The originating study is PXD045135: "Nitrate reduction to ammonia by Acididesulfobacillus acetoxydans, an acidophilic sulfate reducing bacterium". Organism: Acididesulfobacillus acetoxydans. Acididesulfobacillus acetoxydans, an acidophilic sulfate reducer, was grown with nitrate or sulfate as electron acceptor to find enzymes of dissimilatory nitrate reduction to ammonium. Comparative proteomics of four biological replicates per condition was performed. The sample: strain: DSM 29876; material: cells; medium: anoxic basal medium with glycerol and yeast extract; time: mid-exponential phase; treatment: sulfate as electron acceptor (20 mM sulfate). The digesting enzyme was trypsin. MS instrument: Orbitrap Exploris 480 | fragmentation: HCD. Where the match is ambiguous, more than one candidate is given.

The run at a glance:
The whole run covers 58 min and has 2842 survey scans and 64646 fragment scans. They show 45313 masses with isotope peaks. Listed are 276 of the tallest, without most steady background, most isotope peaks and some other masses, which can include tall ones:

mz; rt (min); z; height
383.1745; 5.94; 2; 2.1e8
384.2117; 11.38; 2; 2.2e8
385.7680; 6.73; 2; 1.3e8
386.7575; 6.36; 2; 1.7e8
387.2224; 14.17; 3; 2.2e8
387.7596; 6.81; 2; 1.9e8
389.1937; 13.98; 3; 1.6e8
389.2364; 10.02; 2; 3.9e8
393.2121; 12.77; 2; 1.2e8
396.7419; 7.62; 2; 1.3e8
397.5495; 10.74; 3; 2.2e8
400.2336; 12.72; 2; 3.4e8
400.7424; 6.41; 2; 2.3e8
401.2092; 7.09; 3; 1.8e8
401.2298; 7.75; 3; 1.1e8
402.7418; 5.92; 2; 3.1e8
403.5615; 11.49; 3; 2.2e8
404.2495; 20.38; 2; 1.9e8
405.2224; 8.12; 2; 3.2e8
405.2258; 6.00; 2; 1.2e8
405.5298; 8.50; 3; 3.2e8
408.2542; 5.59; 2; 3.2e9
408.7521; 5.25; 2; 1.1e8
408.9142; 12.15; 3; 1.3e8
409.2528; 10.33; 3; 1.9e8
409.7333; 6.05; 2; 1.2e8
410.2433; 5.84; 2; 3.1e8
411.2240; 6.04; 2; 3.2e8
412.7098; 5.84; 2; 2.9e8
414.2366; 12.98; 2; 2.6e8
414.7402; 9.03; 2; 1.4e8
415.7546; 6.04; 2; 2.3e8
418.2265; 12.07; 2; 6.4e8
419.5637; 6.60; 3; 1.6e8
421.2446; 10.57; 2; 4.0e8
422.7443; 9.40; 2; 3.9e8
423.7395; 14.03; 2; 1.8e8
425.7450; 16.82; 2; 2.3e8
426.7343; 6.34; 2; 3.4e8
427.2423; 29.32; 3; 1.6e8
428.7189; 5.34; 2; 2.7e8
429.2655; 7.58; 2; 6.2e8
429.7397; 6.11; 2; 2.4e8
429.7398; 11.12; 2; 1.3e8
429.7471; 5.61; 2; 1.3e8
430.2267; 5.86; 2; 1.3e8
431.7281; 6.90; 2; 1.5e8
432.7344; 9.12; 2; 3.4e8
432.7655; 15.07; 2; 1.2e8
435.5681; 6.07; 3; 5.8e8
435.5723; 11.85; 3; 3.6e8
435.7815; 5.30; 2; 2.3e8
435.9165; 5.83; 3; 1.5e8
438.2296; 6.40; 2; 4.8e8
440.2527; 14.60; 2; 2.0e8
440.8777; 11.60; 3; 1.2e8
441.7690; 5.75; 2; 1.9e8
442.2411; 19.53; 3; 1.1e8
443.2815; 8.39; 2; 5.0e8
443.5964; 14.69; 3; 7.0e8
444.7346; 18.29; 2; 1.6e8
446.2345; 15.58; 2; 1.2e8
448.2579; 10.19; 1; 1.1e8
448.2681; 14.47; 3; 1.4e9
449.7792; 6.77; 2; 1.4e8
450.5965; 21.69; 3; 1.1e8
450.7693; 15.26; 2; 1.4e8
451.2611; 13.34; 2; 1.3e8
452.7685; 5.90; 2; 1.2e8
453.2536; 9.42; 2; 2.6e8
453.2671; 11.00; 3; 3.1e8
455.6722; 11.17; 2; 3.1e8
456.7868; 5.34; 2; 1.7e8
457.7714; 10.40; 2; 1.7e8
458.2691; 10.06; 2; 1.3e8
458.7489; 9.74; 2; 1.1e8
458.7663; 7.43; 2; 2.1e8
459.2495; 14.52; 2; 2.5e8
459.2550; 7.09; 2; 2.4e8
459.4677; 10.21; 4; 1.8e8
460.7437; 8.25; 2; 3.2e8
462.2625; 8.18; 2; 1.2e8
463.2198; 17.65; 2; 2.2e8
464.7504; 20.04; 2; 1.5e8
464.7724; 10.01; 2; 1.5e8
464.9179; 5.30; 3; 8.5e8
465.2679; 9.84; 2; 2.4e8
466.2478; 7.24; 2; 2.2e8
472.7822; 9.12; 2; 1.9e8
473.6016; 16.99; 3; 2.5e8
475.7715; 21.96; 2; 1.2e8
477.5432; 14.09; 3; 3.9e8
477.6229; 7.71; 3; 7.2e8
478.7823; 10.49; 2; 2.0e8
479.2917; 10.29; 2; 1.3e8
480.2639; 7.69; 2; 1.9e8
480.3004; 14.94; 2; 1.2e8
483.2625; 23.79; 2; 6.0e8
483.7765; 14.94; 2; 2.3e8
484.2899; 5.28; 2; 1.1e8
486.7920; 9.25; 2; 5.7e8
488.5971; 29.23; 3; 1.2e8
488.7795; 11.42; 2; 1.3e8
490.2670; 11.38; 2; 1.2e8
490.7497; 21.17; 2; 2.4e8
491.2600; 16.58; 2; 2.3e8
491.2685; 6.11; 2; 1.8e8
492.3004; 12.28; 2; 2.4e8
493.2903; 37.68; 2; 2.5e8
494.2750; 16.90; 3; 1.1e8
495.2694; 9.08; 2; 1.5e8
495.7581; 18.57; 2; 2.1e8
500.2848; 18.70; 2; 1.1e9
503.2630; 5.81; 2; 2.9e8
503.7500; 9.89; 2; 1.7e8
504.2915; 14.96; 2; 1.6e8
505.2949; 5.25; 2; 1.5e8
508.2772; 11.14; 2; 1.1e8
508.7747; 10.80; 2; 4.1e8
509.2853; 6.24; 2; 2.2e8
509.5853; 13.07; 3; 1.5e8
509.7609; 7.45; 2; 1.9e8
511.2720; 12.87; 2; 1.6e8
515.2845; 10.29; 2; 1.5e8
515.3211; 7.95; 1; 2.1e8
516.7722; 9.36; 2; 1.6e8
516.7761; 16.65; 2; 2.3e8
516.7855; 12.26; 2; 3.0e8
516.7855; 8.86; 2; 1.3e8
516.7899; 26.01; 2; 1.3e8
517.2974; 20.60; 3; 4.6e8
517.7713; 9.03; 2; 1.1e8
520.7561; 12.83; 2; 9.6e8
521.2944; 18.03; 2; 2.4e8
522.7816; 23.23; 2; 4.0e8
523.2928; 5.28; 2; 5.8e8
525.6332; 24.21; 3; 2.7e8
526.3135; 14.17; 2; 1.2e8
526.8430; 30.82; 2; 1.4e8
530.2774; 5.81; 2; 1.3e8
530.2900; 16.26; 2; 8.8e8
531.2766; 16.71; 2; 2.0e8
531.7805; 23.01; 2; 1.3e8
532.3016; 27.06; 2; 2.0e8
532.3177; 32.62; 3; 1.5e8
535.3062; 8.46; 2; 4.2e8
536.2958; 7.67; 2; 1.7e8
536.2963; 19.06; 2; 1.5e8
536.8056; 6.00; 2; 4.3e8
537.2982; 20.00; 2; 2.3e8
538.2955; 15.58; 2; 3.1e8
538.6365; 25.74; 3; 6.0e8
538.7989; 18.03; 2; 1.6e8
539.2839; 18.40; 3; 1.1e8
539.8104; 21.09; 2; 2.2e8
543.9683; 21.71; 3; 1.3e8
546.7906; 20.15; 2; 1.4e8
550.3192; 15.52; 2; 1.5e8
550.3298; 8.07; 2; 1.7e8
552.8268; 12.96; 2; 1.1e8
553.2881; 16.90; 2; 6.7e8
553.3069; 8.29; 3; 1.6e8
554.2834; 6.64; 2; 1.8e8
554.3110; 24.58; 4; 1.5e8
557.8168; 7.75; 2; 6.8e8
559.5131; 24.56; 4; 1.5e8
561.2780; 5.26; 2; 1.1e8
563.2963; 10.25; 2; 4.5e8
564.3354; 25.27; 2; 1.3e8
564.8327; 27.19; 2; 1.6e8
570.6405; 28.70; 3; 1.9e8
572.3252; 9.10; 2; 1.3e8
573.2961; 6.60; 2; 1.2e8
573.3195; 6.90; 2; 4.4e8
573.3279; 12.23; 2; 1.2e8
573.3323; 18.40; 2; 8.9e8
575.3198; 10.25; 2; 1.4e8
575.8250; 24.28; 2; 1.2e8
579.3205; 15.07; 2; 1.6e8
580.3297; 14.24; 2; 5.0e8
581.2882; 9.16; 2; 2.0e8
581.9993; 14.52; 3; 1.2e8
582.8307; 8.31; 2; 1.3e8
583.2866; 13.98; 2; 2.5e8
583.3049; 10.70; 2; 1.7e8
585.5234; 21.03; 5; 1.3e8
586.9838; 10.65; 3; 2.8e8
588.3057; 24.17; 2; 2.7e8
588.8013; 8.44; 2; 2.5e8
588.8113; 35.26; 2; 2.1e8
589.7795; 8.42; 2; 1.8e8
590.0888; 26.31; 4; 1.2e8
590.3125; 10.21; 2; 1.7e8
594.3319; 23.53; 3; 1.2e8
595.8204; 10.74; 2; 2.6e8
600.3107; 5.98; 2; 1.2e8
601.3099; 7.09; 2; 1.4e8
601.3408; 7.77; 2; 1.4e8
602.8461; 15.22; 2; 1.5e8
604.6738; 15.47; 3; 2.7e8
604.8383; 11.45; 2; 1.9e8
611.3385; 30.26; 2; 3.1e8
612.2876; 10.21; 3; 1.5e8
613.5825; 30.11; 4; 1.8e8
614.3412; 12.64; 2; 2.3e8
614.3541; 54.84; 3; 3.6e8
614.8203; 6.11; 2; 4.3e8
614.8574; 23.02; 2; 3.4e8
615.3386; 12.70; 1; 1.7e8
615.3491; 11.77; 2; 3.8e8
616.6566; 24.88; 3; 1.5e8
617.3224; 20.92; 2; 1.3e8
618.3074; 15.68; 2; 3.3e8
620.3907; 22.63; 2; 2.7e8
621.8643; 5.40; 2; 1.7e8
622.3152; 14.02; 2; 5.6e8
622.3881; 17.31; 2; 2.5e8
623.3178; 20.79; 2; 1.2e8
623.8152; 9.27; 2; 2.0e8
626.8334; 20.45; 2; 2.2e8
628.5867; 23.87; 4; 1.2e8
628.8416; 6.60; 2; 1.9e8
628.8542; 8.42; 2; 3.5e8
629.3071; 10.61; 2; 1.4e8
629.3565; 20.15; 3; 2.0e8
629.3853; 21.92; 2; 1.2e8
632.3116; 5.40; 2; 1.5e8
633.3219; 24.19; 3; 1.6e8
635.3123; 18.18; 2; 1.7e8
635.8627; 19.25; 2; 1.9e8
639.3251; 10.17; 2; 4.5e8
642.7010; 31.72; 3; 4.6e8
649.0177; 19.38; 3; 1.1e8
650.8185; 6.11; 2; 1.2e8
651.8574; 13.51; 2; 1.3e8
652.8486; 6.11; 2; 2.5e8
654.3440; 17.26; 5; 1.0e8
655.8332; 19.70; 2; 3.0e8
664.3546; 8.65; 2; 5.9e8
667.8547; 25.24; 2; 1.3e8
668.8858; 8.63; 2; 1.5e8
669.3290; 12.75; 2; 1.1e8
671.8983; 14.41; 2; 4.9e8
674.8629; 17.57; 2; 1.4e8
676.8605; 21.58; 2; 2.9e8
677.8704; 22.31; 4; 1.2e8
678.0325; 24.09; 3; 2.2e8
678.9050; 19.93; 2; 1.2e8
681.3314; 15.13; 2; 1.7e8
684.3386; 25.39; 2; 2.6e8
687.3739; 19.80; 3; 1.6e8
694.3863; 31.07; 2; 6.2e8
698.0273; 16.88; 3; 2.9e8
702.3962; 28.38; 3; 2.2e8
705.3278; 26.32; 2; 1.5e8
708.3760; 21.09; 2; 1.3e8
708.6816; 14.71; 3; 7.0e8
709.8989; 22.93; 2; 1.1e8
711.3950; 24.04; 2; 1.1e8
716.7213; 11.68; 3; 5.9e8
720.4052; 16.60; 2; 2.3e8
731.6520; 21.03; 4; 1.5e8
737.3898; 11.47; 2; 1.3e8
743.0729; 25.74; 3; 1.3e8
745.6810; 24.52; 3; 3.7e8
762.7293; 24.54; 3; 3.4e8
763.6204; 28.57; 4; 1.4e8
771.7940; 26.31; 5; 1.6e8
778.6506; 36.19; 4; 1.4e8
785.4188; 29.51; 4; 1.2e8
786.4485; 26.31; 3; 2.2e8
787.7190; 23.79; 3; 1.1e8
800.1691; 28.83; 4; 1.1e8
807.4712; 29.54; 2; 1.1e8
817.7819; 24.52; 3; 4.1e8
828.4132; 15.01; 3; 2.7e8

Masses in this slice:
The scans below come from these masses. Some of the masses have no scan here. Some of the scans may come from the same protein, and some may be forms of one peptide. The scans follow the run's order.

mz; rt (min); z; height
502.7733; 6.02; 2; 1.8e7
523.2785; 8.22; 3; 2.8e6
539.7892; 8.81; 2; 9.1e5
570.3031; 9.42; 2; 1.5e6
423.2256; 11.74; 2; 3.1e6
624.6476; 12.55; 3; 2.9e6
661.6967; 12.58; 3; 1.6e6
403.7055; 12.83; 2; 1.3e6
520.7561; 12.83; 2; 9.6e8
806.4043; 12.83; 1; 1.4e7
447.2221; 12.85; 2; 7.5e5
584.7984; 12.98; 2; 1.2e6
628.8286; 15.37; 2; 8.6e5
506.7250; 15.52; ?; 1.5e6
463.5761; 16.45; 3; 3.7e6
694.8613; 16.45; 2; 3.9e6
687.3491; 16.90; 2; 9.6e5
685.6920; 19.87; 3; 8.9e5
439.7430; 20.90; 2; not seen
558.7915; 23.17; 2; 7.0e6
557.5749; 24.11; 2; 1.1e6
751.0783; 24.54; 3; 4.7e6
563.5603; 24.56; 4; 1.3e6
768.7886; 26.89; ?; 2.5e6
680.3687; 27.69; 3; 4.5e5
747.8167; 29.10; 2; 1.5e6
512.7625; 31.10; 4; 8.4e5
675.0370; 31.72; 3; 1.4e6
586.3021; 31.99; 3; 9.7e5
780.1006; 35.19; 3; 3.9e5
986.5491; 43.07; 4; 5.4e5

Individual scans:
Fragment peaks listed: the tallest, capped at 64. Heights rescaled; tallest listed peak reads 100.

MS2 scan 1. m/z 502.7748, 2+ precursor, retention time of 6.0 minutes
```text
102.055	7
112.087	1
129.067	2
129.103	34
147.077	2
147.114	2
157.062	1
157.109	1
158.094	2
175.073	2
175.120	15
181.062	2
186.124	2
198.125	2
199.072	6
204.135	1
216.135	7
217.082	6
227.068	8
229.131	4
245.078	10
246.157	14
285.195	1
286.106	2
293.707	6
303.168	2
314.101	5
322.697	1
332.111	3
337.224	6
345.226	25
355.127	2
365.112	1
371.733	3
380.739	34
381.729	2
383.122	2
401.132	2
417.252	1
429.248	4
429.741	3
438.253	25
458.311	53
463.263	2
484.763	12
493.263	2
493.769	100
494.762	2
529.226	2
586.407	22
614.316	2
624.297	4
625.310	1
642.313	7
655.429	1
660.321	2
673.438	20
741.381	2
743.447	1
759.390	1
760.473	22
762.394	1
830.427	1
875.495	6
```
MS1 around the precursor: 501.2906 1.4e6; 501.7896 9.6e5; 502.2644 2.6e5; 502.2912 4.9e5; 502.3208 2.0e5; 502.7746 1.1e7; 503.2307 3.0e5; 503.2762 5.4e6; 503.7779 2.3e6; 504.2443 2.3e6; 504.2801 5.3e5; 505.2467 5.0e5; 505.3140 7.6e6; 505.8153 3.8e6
Top hit: EDSSKLVAR (99%)
Annotated peaks: 493.769 = prec-18(2+) | 458.311 = y4 | 380.739 = y7(2+) | 345.226 = y3 | 438.253 = y8(2+) | 760.473 = y7 | 586.407 = y5 | 673.438 = y6 | 175.120 = y1 | 246.157 = y2 | 245.078 = b2 | 227.068 = b2-18 | 642.313 = b6-18 | 102.055 = a1 | 216.135 = int. SK | 293.707 = y5(2+) | 875.495 = y8 | 217.082 = a2 | 337.224 = y6(2+) | 314.101 = b3-18 | 429.248 = y8-18(2+) | 229.131 = y2-17 | 371.733 = y7-18(2+) | 429.741 = y8-17(2+) | 332.111 = b3 | 158.094 = y1-17 | 660.321 = b6 | 175.073 = int. SS | 741.381 = b7-18 | 401.132 = b4-18 | 529.226 = b5-18 | 198.125 = int. SK-18 | 147.077 = int. SS-28 | 303.168 = int. SSK | 830.427 = b8 | 285.195 = y5-17(2+) | 759.390 = b7 | 743.447 = y7-17 | 112.087 = imm(R-17) | 157.109 = y1-18 | 157.062 = int. SS-18 | 655.429 = y6-18

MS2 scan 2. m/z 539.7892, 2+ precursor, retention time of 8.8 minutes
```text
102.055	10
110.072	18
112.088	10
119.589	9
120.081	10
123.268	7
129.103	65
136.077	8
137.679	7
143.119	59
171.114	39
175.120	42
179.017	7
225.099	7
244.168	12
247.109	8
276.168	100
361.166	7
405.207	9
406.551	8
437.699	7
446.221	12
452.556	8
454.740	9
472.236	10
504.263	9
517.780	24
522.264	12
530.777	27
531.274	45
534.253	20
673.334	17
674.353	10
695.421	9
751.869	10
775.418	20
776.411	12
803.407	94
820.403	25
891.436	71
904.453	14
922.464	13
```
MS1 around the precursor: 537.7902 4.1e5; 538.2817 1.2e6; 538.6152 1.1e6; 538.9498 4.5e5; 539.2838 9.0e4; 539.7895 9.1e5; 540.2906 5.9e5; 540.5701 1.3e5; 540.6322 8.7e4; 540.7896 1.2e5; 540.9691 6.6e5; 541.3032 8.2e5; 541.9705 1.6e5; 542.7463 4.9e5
Top hit: AVAFREETR (99%)
Annotated peaks: 276.168 = y2 | 803.407 = b7 | 891.436 = y7-17 | 143.119 = a2 | 531.274 = prec-17(2+) | 175.120 = y1 | 171.114 = b2 | 530.777 = prec-18(2+) | 820.403 = y6-17 | 534.253 = y4 | 673.334 = y5-17 | 904.453 = b8 | 446.221 = y7-17(2+) | 102.055 = imm(E) | 112.088 = imm(R-17) | 674.353 = b6 | 120.081 = imm(F) | 504.263 = y8(2+) | 405.207 = y3 | 454.740 = y7(2+)

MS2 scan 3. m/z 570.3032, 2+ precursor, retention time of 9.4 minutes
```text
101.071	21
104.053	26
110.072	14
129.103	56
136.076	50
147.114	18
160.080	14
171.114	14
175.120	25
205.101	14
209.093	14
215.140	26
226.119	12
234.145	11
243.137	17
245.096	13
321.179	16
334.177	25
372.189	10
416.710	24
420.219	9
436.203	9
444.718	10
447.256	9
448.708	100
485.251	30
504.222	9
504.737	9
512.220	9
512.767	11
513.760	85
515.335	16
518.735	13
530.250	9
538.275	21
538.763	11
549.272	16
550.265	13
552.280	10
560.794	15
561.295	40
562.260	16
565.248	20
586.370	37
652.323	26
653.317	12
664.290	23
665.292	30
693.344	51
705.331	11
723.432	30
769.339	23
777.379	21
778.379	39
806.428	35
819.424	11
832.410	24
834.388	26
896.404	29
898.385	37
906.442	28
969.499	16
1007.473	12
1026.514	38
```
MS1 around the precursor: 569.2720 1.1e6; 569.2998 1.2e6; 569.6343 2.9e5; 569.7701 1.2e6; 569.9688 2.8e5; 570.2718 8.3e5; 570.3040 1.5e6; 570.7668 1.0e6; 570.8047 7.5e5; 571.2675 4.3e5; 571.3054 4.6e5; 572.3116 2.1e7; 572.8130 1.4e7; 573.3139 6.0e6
Top hit: IGYLKEDSSK (99%)
Annotated peaks: 513.760 = y9(2+) | 129.103 = y1-18 | 693.344 = y6 | 136.076 = imm(Y) | 561.295 = prec-18(2+) | 1026.514 = y9 | 806.428 = y7 | 485.251 = y8(2+) | 334.177 = b3 | 565.248 = y5 | 147.114 = y1 | 969.499 = y8 | 321.179 = y3 | 171.114 = b2 | 819.424 = b7 | 234.145 = y2 | 447.256 = b4 | 436.203 = y4

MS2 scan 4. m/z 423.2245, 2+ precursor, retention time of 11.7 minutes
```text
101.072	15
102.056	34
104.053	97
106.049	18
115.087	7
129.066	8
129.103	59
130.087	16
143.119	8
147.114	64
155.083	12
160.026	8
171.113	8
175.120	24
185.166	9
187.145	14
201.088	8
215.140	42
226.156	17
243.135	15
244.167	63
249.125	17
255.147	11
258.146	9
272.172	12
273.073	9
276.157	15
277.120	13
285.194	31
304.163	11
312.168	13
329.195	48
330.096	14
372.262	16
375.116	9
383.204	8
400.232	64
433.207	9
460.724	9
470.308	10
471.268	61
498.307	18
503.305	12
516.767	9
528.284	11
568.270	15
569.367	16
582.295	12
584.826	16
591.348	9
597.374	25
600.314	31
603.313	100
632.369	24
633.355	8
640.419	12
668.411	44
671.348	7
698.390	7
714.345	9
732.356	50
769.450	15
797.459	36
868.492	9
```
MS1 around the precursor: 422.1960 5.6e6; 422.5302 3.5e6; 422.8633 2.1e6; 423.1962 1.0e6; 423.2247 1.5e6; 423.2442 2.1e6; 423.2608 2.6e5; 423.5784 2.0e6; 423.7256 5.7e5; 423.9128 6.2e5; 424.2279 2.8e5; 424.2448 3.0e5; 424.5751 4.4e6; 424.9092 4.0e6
Top hit: LEGLEER (98%)
Annotated peaks: 603.313 = y5 | 732.356 = y6 | 215.140 = a2 | 102.056 = imm(E) | 175.120 = y1 | 243.135 = b2 | 528.284 = y4-18 | 304.163 = y2 | 433.207 = y3 | 714.345 = y6-18
Likely interfering peptide: VLREVAEAAGPR (3+), giving 272.172 = y2 | 329.195 = y3 | 400.232 = y4 | 471.268 = y5 | 498.307 = b4 | 597.374 = b5 | 600.314 = y6 | 668.411 = b6 | 671.348 = y7 | 797.459 = b7 | 868.492 = b8

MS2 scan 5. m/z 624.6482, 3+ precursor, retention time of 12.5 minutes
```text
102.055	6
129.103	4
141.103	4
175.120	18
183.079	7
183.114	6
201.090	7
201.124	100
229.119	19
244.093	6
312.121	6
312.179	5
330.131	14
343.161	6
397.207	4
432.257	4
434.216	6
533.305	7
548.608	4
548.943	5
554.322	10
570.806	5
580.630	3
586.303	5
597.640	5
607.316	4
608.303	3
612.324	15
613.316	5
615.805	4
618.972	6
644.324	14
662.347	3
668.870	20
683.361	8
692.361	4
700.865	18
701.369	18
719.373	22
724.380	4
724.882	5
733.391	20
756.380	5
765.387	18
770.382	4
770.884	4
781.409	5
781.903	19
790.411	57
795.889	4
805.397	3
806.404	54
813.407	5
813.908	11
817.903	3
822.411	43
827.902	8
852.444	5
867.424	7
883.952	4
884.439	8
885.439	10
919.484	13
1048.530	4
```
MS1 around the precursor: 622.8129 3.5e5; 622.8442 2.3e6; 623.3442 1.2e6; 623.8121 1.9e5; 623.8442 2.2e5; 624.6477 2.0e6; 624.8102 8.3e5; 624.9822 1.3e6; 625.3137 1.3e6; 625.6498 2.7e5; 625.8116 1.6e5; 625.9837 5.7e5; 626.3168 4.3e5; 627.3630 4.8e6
Top hit: DLNELM[Oxidation]RVW[Oxidation]ENKHR (90%)
Annotated peaks: 201.124 = a2 | 790.411 = y12-64(2+) | 822.411 = y12(2+) | 668.870 = y10-64(2+) | 733.391 = y11-64(2+) | 229.119 = b2 | 175.120 = y1 | 701.369 = y10(2+) iso1 | 700.865 = y10(2+) | 765.387 = y11(2+) | 612.324 = y9-64(2+) | 644.324 = y9(2+) | 885.439 = y6 | 554.322 = y4 | 683.361 = y5 | 867.424 = y6-18 | 244.093 = int. NE | 343.161 = b3 | 434.216 = y6-18(2+) | 102.055 = imm(E) | 618.972 = prec-17(3+) | 570.806 = y8(2+) | 813.407 = y12-18(2+) | 586.303 = y13(3+) | 548.943 = y12(3+) iso1 | 756.380 = y11-18(2+) | 312.179 = y2 | 548.608 = y12(3+) | 692.361 = y10-17(2+)

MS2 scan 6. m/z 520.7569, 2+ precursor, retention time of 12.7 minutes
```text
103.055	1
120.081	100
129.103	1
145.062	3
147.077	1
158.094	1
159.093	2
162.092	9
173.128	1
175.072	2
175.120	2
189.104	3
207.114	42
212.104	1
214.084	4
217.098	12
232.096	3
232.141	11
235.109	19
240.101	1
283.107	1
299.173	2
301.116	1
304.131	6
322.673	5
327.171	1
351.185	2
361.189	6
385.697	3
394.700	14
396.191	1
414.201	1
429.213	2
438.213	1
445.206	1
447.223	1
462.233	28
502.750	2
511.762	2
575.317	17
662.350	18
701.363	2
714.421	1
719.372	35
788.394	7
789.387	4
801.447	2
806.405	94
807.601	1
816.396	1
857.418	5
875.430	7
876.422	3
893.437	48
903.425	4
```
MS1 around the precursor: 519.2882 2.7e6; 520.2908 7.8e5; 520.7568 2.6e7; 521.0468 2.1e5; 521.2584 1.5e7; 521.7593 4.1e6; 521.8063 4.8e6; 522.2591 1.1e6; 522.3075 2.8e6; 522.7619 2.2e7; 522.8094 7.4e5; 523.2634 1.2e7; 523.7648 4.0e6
Top hit: FSSGSLTEGR (99%)
Annotated peaks: 120.081 = imm(F) | 806.405 = y8 | 893.437 = y9 | 207.114 = a2 | 719.372 = y7 | 462.233 = y4 | 235.109 = b2 | 662.350 = y6 | 575.317 = y5 | 394.700 = y8-18(2+) | 217.098 = b2-18 | 232.141 = y2 | 875.430 = y9-18 | 788.394 = y8-18 | 304.131 = b3-18 | 361.189 = y3 | 322.673 = y6-18(2+) | 214.084 = int. SSG-18 | 232.096 = int. SSG | 145.062 = int. SG | 175.120 = y1 | 175.072 = int. SS | 701.363 = y7-18 | 351.185 = y7-18(2+) | 438.213 = y9-18(2+) | 445.206 = y4-17 | 147.077 = int. SS-28 | 447.223 = y9(2+) | 158.094 = y1-17

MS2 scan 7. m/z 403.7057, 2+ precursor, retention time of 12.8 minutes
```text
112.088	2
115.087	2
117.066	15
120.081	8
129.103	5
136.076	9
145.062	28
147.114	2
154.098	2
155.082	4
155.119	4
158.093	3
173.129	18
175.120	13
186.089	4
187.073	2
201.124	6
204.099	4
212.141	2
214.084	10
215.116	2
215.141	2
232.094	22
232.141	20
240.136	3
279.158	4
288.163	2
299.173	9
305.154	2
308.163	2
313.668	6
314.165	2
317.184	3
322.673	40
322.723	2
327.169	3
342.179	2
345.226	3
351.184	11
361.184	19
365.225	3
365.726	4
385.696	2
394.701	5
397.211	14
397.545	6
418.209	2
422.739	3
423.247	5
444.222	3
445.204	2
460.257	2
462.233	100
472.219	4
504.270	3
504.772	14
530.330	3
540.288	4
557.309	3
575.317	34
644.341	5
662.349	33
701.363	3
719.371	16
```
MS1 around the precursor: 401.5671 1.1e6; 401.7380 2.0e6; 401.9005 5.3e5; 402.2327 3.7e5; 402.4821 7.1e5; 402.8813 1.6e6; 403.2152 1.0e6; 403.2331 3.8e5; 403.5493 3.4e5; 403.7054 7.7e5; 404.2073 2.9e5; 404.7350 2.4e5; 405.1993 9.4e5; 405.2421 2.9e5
Relative to scan 6, the neutral mass is about 234.10 Da lighter. The two peak together, so the shorter may have broken off the longer in the ion source. The peaks in common include scan 6's y1, y2, y3, y4, y5, y6 and y7.
Top hit: SGSLTEGR (99%)
Annotated peaks: 462.233 = y4 | 322.673 = y6-18(2+) | 575.317 = y5 | 662.349 = y6 | 145.062 = b2 | 232.094 = b3 | 232.141 = y2 | 361.184 = y3 | 173.129 = int. SL-28 | 719.371 = y7 | 117.066 = a2 | 175.120 = y1 | 351.184 = y7-18(2+) | 214.084 = b3-18 | 201.124 = int. SL | 644.341 = y6-18 | 394.701 = prec-18(2+) | 279.158 = y5-18(2+) | 204.099 = a3 | 158.093 = y1-17 | 327.169 = b4-18 | 444.222 = y4-18 | 701.363 = y7-18 | 557.309 = y5-18 | 187.073 = int. EG | 215.141 = int. LT | 112.088 = imm(R-17) | 215.116 = y2-17 | 288.163 = y5(2+) | 445.204 = y4-17

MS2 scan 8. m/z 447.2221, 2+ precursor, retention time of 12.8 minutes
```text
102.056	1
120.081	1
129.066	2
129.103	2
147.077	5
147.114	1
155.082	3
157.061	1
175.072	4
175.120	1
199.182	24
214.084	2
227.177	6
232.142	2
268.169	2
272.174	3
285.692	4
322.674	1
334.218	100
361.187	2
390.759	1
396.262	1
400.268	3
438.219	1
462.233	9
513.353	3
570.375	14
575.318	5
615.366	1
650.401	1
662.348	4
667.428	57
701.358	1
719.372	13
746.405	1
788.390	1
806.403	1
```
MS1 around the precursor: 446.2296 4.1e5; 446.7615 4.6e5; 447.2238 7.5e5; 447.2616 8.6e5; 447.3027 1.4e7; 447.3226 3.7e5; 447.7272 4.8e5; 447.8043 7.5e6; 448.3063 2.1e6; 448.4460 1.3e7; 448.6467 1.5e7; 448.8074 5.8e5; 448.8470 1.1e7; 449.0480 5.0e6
Compared with scan 7, the neutral mass is about 87.03 Da heavier. The peaks in common include scan 7's y1, y2, y3, y4, y5, y6 and y7.
Top hit: SSGSLTEGR (99%)
Annotated peaks: 719.372 = y7 | 462.233 = y4 | 147.077 = a2 | 575.318 = y5 | 175.072 = b2 | 662.348 = y6 | 232.142 = y2 | 214.084 = b3-18 | 361.187 = y3 | 701.358 = y7-18 | 175.120 = y1 | 322.674 = y6-18(2+) | 806.403 = y8 | 788.390 = y8-18 | 102.056 = imm(E) | 438.219 = prec-18(2+) | 157.061 = b2-18

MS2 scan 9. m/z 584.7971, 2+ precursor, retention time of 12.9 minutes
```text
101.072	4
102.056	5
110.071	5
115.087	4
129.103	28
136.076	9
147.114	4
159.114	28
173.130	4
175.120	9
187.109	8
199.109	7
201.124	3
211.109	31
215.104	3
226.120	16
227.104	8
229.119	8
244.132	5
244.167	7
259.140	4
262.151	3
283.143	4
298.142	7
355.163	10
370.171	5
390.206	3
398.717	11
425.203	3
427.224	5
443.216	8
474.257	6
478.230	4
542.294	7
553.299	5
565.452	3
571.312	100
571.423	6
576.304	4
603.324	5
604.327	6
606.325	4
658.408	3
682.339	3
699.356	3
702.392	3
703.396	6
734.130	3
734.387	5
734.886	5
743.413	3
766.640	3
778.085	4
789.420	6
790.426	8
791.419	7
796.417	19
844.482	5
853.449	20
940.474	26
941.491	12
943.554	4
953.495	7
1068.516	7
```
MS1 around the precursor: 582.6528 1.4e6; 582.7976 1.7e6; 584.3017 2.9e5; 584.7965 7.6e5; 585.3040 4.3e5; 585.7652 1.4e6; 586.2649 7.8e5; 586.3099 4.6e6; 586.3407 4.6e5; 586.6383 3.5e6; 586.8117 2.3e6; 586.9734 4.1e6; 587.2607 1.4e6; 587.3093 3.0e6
Top hit: [Acetyl]-SVSGPQPPTEK (99%)
Annotated peaks: 571.312 = y5 | 211.109 = b2-18 | 129.103 = y1-18 | 159.114 = int. VS-28 | 940.474 = y9 | 853.449 = y8 | 796.417 = y7 | 226.120 = int. PQ | 398.717 = y7(2+) | 355.163 = b4-18 | 187.109 = int. VS | 229.119 = b2 | 298.142 = b3-18 | 199.109 = int. PT | 474.257 = y4 | 244.132 = int. VSG | 102.056 = a1 | 553.299 = y5-18 | 370.171 = int. SGPQ | 427.224 = y8(2+) | 147.114 = y1 | 101.072 = imm(Q) | 283.143 = int. GPQ | 699.356 = y6 | 682.339 = y6-17 | 201.124 = a2 | 390.206 = y7-17(2+) | 425.203 = int. PPTE

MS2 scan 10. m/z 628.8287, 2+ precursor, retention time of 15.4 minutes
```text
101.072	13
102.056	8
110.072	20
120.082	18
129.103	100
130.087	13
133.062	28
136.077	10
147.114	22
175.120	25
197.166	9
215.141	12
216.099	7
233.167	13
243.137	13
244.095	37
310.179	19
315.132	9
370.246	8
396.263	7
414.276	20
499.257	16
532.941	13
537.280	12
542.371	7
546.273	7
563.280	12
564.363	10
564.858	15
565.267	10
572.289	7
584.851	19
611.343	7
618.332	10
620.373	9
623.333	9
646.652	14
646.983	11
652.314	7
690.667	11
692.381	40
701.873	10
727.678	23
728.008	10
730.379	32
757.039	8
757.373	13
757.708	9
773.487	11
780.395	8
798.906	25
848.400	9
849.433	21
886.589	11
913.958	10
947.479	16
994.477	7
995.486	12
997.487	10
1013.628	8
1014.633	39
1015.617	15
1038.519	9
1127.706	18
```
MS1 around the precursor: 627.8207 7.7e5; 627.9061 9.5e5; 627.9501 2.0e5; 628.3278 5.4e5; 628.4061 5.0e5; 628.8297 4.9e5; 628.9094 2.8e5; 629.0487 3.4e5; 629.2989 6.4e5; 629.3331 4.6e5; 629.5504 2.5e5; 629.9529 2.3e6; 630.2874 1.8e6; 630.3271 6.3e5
Top hit: LEQGHPWVYK (99%)
Annotated peaks: 129.103 = y1-18 | 692.381 = y5 | 147.114 = y1 | 110.072 = imm(H) | 310.179 = y2 | 947.479 = b8 | 499.257 = y8-17(2+) | 101.072 = imm(Q) | 130.087 = y1-17 | 243.137 = b2 | 563.280 = y9-18(2+) | 537.280 = a5 | 215.141 = a2 | 136.077 = imm(Y) | 997.487 = y8-17 | 565.267 = b5 | 848.400 = b7 | 315.132 = int. EQG | 102.056 = imm(E) | 546.273 = int. PWVY | 572.289 = y9(2+)
Likely interfering peptide: KLGALMVKPGLK (2+), giving 370.246 = b4 | 414.276 = y4 | 542.371 = y5 | 1013.628 = y10

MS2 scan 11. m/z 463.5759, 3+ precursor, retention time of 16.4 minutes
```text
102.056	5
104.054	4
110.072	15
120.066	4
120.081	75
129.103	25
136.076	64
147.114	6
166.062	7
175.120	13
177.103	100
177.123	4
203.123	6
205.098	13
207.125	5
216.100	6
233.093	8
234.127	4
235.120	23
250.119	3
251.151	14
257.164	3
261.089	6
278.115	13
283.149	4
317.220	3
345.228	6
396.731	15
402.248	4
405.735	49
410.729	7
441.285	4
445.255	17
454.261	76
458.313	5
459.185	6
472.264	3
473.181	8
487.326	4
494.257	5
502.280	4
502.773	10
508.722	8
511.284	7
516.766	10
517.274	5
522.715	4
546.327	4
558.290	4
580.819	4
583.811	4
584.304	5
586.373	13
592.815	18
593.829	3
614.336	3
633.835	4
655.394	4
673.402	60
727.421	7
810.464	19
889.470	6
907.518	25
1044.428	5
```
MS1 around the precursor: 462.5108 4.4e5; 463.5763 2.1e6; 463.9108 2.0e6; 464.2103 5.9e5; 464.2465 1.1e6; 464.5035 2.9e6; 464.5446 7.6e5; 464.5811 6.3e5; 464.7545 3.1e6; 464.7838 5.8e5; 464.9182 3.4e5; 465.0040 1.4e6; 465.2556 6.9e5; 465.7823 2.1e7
Top hit: GFYNPHSQIAVR (99%)
Annotated peaks: 177.103 = a2 | 454.261 = y8(2+) | 120.081 = imm(F) | 136.076 = imm(Y) | 673.402 = y6 | 405.735 = y7(2+) | 907.518 = y8 | 235.120 = int. PH | 810.464 = y7 | 592.815 = y10(2+) | 445.255 = y8-18(2+) | 396.731 = y7-18(2+) | 110.072 = imm(H) | 175.120 = y1 | 205.098 = b2 | 278.115 = int. YN | 586.373 = y5 | 502.773 = y9-17(2+) | 511.284 = y9(2+) | 345.228 = y3 | 216.100 = int. SQ | 458.313 = y4 | 584.304 = y10-17(2+) | 207.125 = int. PH-28 | 583.811 = y10-18(2+) | 502.280 = y9-18(2+) | 655.394 = y6-18 | 441.285 = y4-17 | 257.164 = y2-17 | 250.119 = int. YN-28

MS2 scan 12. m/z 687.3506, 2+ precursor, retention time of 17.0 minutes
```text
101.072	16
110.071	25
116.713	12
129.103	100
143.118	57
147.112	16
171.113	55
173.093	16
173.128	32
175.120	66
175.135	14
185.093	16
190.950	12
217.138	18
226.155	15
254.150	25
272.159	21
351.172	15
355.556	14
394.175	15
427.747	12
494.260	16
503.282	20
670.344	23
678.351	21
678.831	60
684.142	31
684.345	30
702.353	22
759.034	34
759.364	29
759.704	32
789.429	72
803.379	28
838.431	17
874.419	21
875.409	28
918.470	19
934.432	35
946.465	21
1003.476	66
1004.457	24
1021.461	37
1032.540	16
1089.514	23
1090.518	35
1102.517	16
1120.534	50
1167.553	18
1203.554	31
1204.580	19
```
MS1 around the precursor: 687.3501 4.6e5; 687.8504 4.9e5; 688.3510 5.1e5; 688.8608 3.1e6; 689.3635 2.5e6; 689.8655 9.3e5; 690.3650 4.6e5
Top hit: GITVEADGQAVDAK (99%)
Annotated peaks: 129.103 = y1-18 | 1003.476 = y10 | 678.831 = prec-17(2+) | 143.118 = a2 | 171.113 = b2 | 803.379 = y8 | 254.150 = b3-18 | 670.344 = y7-18 | 678.351 = prec-18(2+) | 272.159 = b3 | 874.419 = y9 | 503.282 = y5 | 1102.517 = y11 | 101.072 = imm(Q) | 147.112 = y1

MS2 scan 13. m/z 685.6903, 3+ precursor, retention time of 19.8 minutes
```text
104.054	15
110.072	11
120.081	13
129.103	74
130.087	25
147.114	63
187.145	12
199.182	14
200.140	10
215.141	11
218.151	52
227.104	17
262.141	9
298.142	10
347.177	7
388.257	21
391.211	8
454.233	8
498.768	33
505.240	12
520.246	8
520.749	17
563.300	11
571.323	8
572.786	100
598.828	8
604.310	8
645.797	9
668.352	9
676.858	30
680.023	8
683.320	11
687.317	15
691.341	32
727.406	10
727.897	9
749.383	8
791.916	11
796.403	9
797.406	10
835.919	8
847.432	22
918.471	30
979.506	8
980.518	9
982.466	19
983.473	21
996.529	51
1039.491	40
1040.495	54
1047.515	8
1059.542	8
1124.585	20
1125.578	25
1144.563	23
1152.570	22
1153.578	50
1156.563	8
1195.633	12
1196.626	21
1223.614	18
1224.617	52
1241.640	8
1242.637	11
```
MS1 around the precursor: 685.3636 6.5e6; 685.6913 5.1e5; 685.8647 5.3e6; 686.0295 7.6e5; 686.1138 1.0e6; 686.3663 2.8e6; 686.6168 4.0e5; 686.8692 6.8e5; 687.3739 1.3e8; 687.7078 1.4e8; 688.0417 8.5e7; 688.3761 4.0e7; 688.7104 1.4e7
Top hit: SAVKFILEHNTQPNVDDK (60%)
Annotated peaks: 129.103 = y1-18 | 147.114 = y1 | 130.087 = y1-17 | 120.081 = imm(F) | 110.072 = imm(H) | 262.141 = y2 | 680.023 = prec-17(3+)
Likely interfering peptide: FSRYELGEGLAK (2+), giving 218.151 = y2 | 388.257 = y4 | 391.211 = b3 | 683.320 = b5 | 796.403 = b6 | 979.506 = y9 | 982.466 = b8 | 1039.491 = b9 | 1152.570 = b10 | 1223.614 = b11

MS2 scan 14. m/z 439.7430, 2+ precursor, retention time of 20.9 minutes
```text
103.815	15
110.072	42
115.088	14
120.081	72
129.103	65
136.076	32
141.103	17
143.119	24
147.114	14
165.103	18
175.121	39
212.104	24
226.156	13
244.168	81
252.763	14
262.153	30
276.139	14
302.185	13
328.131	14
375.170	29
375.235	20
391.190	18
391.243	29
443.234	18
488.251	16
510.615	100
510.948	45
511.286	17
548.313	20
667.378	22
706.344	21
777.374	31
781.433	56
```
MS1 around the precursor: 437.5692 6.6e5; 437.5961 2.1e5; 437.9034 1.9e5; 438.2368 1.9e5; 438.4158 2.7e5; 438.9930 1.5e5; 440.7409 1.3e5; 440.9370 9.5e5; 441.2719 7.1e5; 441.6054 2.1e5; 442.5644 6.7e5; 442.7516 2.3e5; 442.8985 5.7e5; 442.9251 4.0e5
Top hit: PNYIFPK (99%)
Annotated peaks: 244.168 = y2 | 120.081 = imm(F) | 129.103 = y1-18 | 781.433 = y6 | 136.076 = imm(Y) | 375.170 = b3 | 212.104 = b2 | 667.378 = y5 | 488.251 = b4 | 147.114 = y1 | 226.156 = y2-18

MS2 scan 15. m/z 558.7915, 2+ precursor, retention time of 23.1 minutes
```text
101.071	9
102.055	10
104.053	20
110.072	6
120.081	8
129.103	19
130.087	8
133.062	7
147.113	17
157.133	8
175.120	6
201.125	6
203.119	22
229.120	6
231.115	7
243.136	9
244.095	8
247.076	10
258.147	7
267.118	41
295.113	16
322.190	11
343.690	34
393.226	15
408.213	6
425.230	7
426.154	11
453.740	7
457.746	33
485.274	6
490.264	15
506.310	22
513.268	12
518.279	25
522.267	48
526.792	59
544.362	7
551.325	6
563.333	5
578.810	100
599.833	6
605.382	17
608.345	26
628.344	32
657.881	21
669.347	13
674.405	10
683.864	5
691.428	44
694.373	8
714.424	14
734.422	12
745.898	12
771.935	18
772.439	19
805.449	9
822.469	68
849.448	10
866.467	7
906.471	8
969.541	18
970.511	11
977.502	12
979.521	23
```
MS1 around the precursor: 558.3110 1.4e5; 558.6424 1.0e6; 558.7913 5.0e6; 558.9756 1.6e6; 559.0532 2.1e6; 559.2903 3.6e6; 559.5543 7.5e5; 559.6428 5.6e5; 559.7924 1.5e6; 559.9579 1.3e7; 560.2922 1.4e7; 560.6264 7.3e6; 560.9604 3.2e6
Top hit: M[Oxidation]FMFRLQK (99%)
Annotated peaks: 822.469 = y6 | 526.792 = prec-64(2+) | 691.428 = y5 | 267.118 = a2 | 104.053 = imm(M) | 129.103 = y1-18 | 969.541 = y7 | 147.113 = y1 | 295.113 = b2 | 426.154 = b3 | 674.405 = y5-17 | 805.449 = y6-17 | 101.071 = imm(Q) | 906.471 = b7-64 | 120.081 = imm(F) | 130.087 = y1-17 | 544.362 = y4 | 231.115 = b2-64 | 258.147 = y2-17 | 485.274 = y7(2+)
Likely interfering peptide: AIHALVEDQVLEVEPGRNSR (4+), giving 175.120 = y1 | 322.190 = b3 | 393.226 = b4 | 506.310 = b5 | 605.382 = b6 | 734.422 = b7 | 849.448 = b8

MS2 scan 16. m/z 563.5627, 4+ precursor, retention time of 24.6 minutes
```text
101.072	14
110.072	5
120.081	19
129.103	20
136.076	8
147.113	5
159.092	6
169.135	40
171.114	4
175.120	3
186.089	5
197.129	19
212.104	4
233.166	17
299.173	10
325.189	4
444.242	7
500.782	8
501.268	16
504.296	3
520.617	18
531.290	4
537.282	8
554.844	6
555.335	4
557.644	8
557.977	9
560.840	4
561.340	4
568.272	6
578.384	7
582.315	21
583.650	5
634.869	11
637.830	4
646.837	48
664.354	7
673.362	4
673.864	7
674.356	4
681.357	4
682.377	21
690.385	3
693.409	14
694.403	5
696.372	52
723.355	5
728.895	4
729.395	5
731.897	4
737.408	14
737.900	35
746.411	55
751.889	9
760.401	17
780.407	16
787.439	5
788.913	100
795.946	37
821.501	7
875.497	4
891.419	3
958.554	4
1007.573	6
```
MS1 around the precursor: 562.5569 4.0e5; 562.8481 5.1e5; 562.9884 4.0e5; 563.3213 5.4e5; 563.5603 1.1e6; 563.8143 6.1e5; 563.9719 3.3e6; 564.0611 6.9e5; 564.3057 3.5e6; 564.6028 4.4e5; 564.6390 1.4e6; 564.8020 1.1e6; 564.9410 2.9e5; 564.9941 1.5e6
Top hit: FILEHNTQPNVDDKLVAGLK (90%)
Annotated peaks: 129.103 = y1-18 | 120.081 = imm(F) | 233.166 = a2 | 101.072 = imm(Q) | 634.869 = y12(2+) | 664.354 = y18(3+) | 583.650 = y16(3+) | 110.072 = imm(H) | 147.113 = y1 | 958.554 = y9 | 690.385 = y13-17(2+)

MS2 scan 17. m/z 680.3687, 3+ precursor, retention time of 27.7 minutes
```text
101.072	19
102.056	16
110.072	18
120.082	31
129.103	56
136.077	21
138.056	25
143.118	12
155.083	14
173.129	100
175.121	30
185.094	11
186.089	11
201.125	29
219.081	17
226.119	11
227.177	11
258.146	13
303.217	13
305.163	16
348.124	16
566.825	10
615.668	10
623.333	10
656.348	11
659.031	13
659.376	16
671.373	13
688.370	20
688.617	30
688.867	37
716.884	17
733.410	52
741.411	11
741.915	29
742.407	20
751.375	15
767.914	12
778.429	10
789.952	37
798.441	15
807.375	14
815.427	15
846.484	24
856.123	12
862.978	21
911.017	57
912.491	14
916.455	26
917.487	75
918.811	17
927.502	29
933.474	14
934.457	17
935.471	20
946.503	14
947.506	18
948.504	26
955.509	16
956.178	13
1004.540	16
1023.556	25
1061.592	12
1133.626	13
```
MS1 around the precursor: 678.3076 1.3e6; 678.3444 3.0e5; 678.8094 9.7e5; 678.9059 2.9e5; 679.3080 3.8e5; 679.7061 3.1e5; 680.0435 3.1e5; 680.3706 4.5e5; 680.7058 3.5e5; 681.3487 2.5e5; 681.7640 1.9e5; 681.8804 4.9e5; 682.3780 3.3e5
Top hit: AM[Oxidation]ELIGYLKEDSSKLVAR (90%)
Annotated peaks: 911.017 = y16(2+) | 733.410 = y13(2+) | 789.952 = y14(2+) | 175.121 = y1 | 846.484 = y15(2+) | 136.077 = imm(Y) | 219.081 = b2 | 348.124 = b3 | 102.056 = imm(E) | 1004.540 = y9 | 155.083 = b2-64 | 566.825 = y10(2+)

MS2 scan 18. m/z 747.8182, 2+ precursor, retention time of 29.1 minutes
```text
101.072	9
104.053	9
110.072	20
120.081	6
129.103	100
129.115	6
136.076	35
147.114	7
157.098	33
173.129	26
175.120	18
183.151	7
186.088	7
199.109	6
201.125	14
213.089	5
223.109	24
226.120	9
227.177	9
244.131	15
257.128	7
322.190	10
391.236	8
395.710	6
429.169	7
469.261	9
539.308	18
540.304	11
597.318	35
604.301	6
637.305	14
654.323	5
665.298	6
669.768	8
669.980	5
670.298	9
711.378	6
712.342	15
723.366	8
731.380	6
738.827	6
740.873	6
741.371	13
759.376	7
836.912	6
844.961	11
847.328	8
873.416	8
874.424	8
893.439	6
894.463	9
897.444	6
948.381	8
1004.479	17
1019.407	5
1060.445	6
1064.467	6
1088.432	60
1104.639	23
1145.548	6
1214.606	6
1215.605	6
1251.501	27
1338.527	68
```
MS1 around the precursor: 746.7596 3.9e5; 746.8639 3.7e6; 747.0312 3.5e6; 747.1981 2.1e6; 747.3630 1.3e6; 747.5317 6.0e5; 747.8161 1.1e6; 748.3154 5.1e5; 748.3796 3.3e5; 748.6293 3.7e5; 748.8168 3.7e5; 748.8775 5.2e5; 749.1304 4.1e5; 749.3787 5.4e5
Top hit: unassigned

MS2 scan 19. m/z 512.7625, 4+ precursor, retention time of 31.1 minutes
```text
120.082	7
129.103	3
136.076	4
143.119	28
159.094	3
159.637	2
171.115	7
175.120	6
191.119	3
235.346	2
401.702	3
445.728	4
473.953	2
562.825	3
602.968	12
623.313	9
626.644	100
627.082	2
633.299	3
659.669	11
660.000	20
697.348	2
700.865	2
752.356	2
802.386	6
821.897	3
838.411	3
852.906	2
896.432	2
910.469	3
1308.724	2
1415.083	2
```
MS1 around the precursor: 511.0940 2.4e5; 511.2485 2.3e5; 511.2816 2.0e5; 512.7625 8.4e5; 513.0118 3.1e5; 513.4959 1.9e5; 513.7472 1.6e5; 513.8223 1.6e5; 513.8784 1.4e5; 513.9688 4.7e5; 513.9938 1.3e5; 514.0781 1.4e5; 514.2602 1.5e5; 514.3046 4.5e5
Top hit: AVAFREETRWPGYYFR (99%)
Annotated peaks: 626.644 = y14(3+) | 143.119 = a2 | 660.000 = y15(3+) iso1 | 602.968 = y13(3+) | 659.669 = y15(3+) | 623.313 = y9(2+) | 171.115 = b2 | 120.082 = imm(F) | 802.386 = y6 | 175.120 = y1 | 136.076 = imm(Y) | 821.897 = y12-17(2+) | 401.702 = y6(2+) | 159.094 = imm(W) | 752.356 = y11(2+) | 700.865 = b12(2+)

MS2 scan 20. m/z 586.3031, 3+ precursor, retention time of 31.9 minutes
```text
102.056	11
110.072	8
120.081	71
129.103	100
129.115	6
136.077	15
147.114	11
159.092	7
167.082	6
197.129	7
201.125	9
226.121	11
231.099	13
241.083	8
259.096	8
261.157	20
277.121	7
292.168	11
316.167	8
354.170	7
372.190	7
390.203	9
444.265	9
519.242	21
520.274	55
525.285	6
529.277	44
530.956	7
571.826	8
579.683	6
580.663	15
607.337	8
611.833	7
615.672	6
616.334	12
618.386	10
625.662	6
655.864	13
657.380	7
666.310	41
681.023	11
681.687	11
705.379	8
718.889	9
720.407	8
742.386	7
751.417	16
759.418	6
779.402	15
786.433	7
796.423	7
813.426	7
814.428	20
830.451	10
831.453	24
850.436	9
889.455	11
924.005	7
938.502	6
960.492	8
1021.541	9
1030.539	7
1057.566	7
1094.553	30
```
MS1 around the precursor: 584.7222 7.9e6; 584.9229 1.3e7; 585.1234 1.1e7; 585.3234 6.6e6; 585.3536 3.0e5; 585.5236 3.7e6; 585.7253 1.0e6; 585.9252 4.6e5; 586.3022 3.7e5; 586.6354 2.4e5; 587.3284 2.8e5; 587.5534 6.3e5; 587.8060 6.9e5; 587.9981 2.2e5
Top hit: EEIYKPFALFEENK (99%)
Annotated peaks: 129.103 = y1-18 | 120.081 = imm(F) | 666.310 = y5 | 1094.553 = y9 | 519.242 = y4 | 814.428 = y13(2+) | 261.157 = y2 | 779.402 = y6 | 136.077 = imm(Y) | 231.099 = a2 | 889.455 = b7-18 | 102.056 = a1 | 147.114 = y1 | 850.436 = y7 | 444.265 = int. KPFA | 390.203 = y3 | 316.167 = int. PFA | 241.083 = b2-18 | 259.096 = b2 | 960.492 = b8-18 | 372.190 = y3-18 | 354.170 = b3-18 | 611.833 = y10(2+) | 742.386 = b6-18

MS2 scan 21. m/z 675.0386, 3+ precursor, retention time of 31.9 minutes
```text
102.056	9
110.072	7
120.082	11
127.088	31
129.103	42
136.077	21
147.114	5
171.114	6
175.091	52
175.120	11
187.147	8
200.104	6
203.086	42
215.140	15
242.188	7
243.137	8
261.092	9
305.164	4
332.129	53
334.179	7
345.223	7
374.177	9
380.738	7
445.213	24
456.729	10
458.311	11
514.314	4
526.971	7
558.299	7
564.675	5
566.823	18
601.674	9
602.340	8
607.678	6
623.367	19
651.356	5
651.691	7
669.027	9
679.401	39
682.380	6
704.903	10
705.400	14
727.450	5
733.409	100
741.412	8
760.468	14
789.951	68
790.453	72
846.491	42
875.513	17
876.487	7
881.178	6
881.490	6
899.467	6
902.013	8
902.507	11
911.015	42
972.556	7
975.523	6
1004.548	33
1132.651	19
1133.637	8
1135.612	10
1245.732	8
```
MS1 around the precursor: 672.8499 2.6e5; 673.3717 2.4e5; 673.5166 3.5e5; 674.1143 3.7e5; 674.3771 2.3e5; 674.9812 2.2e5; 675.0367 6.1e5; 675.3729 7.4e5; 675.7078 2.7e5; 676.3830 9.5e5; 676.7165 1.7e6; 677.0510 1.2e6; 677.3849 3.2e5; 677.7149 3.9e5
Against scan 17, the neutral mass is about 15.99 Da lighter. Recurring here: that scan's y1, y9, y10(2+), y13(2+), y14(2+), y15(2+) and y16(2+). Shifted by that mass: that scan's b2 to 203.086, b3 to 332.129.
Top hit: AMELIGYLKEDSSKLVAR (99%)
Annotated peaks: 733.409 = y13(2+) | 790.453 = y14(2+) iso1 | 789.951 = y14(2+) | 332.129 = b3 | 175.091 = a2 | 911.015 = y16(2+) | 846.491 = y15(2+) | 203.086 = b2 | 1004.548 = y9 | 445.213 = b4 | 136.077 = imm(Y) | 1132.651 = y10 | 623.367 = y11(2+) | 566.823 = y10(2+) | 875.513 = y8 | 215.140 = int. EL-28 | 760.468 = y7 | 705.400 = y12(2+) iso1 | 175.120 = y1 | 458.311 = y4 | 902.507 = y16-17(2+) | 704.903 = y12(2+) | 102.056 = imm(E) | 261.092 = int. ME | 374.177 = int. MEL | 669.027 = prec-18(3+) | 1245.732 = y11 | 243.137 = int. EL | 902.013 = y16-18(2+) | 558.299 = b5 | 345.223 = y3 | 334.179 = int. IGY | 380.738 = y7(2+) | 651.691 = y17(3+) iso1 | 242.188 = int. LK | 607.678 = y16(3+) | 171.114 = int. IG | 651.356 = y17(3+)

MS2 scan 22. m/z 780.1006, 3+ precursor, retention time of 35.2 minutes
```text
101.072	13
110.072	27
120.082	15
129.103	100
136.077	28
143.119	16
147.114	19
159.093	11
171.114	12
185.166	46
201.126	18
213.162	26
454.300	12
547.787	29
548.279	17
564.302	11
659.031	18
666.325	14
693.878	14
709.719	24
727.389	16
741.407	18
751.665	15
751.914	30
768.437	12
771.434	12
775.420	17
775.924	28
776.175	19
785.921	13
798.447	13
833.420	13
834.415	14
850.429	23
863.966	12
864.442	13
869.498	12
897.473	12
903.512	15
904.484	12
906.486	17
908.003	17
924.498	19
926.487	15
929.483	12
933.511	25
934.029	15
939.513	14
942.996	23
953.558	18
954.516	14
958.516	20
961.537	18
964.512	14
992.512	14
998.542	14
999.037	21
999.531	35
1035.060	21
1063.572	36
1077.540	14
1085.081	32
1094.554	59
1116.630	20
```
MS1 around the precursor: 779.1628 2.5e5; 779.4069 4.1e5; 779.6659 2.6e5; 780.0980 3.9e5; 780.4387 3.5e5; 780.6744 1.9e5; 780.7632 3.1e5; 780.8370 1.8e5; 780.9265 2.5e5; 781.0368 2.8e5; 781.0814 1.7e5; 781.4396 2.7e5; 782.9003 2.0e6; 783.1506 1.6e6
Compared with scan 20, the neutral mass is about 581.39 Da heavier. Recurring here: scan 20's y1, y7 and y9.
Top hit: LVAGLKEEIYKPFALFEENK (90%)
Annotated peaks: 129.103 = y1-18 | 1094.554 = y9 | 185.166 = a2 | 1063.572 = y18(2+) | 999.531 = y16(2+) | 547.787 = y9(2+) | 136.077 = imm(Y) | 213.162 = b2 | 850.429 = y7 | 942.996 = y15(2+) | 1116.630 = b10 | 147.114 = y1 | 953.558 = b9 | 120.082 = imm(F) | 1077.540 = y9-17 | 833.420 = y7-17 | 771.434 = b14-18(2+) | 454.300 = b5

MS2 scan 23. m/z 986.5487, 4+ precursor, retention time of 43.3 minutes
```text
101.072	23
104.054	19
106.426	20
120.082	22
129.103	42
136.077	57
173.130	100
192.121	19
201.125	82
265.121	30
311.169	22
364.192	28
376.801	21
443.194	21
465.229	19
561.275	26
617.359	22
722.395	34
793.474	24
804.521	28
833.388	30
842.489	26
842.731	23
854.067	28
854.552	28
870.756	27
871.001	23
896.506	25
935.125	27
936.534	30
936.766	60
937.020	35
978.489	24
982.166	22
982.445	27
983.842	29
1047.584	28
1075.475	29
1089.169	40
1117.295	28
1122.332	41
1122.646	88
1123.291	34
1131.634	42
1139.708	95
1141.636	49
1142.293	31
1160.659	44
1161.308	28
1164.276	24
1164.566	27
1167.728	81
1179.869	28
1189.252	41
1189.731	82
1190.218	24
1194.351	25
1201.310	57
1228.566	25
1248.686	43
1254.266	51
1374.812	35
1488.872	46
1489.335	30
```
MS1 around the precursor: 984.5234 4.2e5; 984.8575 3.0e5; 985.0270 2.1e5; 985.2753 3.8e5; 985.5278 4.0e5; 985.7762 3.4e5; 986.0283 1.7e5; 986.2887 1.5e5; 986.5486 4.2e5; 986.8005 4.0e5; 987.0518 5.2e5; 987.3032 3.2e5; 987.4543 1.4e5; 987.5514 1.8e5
Top hit: TVYTGGPQYDINQEVTTLQQVIAKKPAGILVTAINAK (90%)
Annotated peaks: 173.130 = a2 | 1139.708 = y22(2+) | 201.125 = b2 | 1167.728 = y12 | 136.077 = imm(Y) | 1488.872 = y28(2+) | 129.103 = y1-18 | 1189.252 = y23(2+) | 1089.169 = y21(2+) | 1374.812 = y26(2+) | 804.521 = y16(2+) | 364.192 = b3 | 854.067 = y17(2+) | 561.275 = b6-18 | 101.072 = imm(Q) | 617.359 = y6 | 982.166 = b27(3+) | 465.229 = b4

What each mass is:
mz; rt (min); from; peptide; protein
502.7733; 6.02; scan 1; EDSSKLVAR; Adenylyl-sulfate reductase (A0A8S0XAH9)
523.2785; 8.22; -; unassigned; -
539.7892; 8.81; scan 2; AVAFREETR; Adenylyl-sulfate reductase (A0A8S0XAH9)
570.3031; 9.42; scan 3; IGYLKEDSSK; Adenylyl-sulfate reductase (A0A8S0XAH9)
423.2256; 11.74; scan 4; LEGLEER; PUA domain protein (A0A8S0W341)
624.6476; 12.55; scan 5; DLNELM[Oxidation]RVW[Oxidation]ENKHR; Adenylyl-sulfate reductase (A0A8S0XAH9)
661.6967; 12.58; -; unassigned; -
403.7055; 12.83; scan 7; SGSLTEGR; Adenylyl-sulfate reductase (A0A8S0XAH9)
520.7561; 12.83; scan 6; FSSGSLTEGR; Adenylyl-sulfate reductase (A0A8S0XAH9)
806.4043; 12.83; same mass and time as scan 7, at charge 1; SGSLTEGR; Adenylyl-sulfate reductase (A0A8S0XAH9)
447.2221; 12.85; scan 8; SSGSLTEGR; Adenylyl-sulfate reductase (A0A8S0XAH9)
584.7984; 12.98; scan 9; [Acetyl]-SVSGPQPPTEK; Uncharacterized protein (A0A8S0W8G7)
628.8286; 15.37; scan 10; LEQGHPWVYK; PUA domain protein (A0A8S0W341)
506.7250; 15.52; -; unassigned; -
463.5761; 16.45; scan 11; GFYNPHSQIAVR; PUA domain protein (A0A8S0W341)
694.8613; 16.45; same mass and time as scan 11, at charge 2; GFYNPHSQIAVR; PUA domain protein (A0A8S0W341)
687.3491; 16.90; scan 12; GITVEADGQAVDAK; PUA domain protein (A0A8S0W341)
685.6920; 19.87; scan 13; SAVKFILEHNTQPNVDDK (uncertain); Adenylyl-sulfate reductase (A0A8S0XAH9), if the peptide is right
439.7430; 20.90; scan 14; PNYIFPK; Adenylyl-sulfate reductase (A0A8S0XAH9)
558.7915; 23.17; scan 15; M[Oxidation]FMFRLQK; Adenylyl-sulfate reductase (A0A8S0XAH9)
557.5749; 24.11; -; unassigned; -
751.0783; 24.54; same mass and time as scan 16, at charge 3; FILEHNTQPNVDDKLVAGLK; Adenylyl-sulfate reductase (A0A8S0XAH9)
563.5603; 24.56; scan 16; FILEHNTQPNVDDKLVAGLK; Adenylyl-sulfate reductase (A0A8S0XAH9)
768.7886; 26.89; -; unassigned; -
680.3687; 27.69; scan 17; AM[Oxidation]ELIGYLKEDSSKLVAR; Adenylyl-sulfate reductase (A0A8S0XAH9)
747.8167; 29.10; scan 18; unassigned; -
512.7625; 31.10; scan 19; AVAFREETRWPGYYFR; Adenylyl-sulfate reductase (A0A8S0XAH9)
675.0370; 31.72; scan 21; AMELIGYLKEDSSKLVAR; Adenylyl-sulfate reductase (A0A8S0XAH9)
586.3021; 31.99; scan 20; EEIYKPFALFEENK; Adenylyl-sulfate reductase (A0A8S0XAH9)
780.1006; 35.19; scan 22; LVAGLKEEIYKPFALFEENK; Adenylyl-sulfate reductase (A0A8S0XAH9)
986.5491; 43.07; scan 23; TVYTGGPQYDINQEVTTLQQVIAKKPAGILVTAINAK; Monosaccharide ABC transporter substrate-binding protein, CUT2 (A0A8S0W2M5)

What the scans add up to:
- Scans 1, 2, 3, 5, 6, 7, 8, 14, 15, 16, 17, 19, 20, 21 and 22: 14 peptides of Adenylyl-sulfate reductase (DEACI_0465, A0A8S0XAH9). These scans cover residues 435-444, 453-486, 496-510, 533-564 and 574-589 of its 629 residues. Scan 13 may belong here too.
- Scans 4, 10, 11 and 12: 4 peptides of PUA domain protein (DEACI_1932, A0A8S0W341). These scans cover residues 15-24, 53-64, 162-168 and 224-237 of its 425 residues.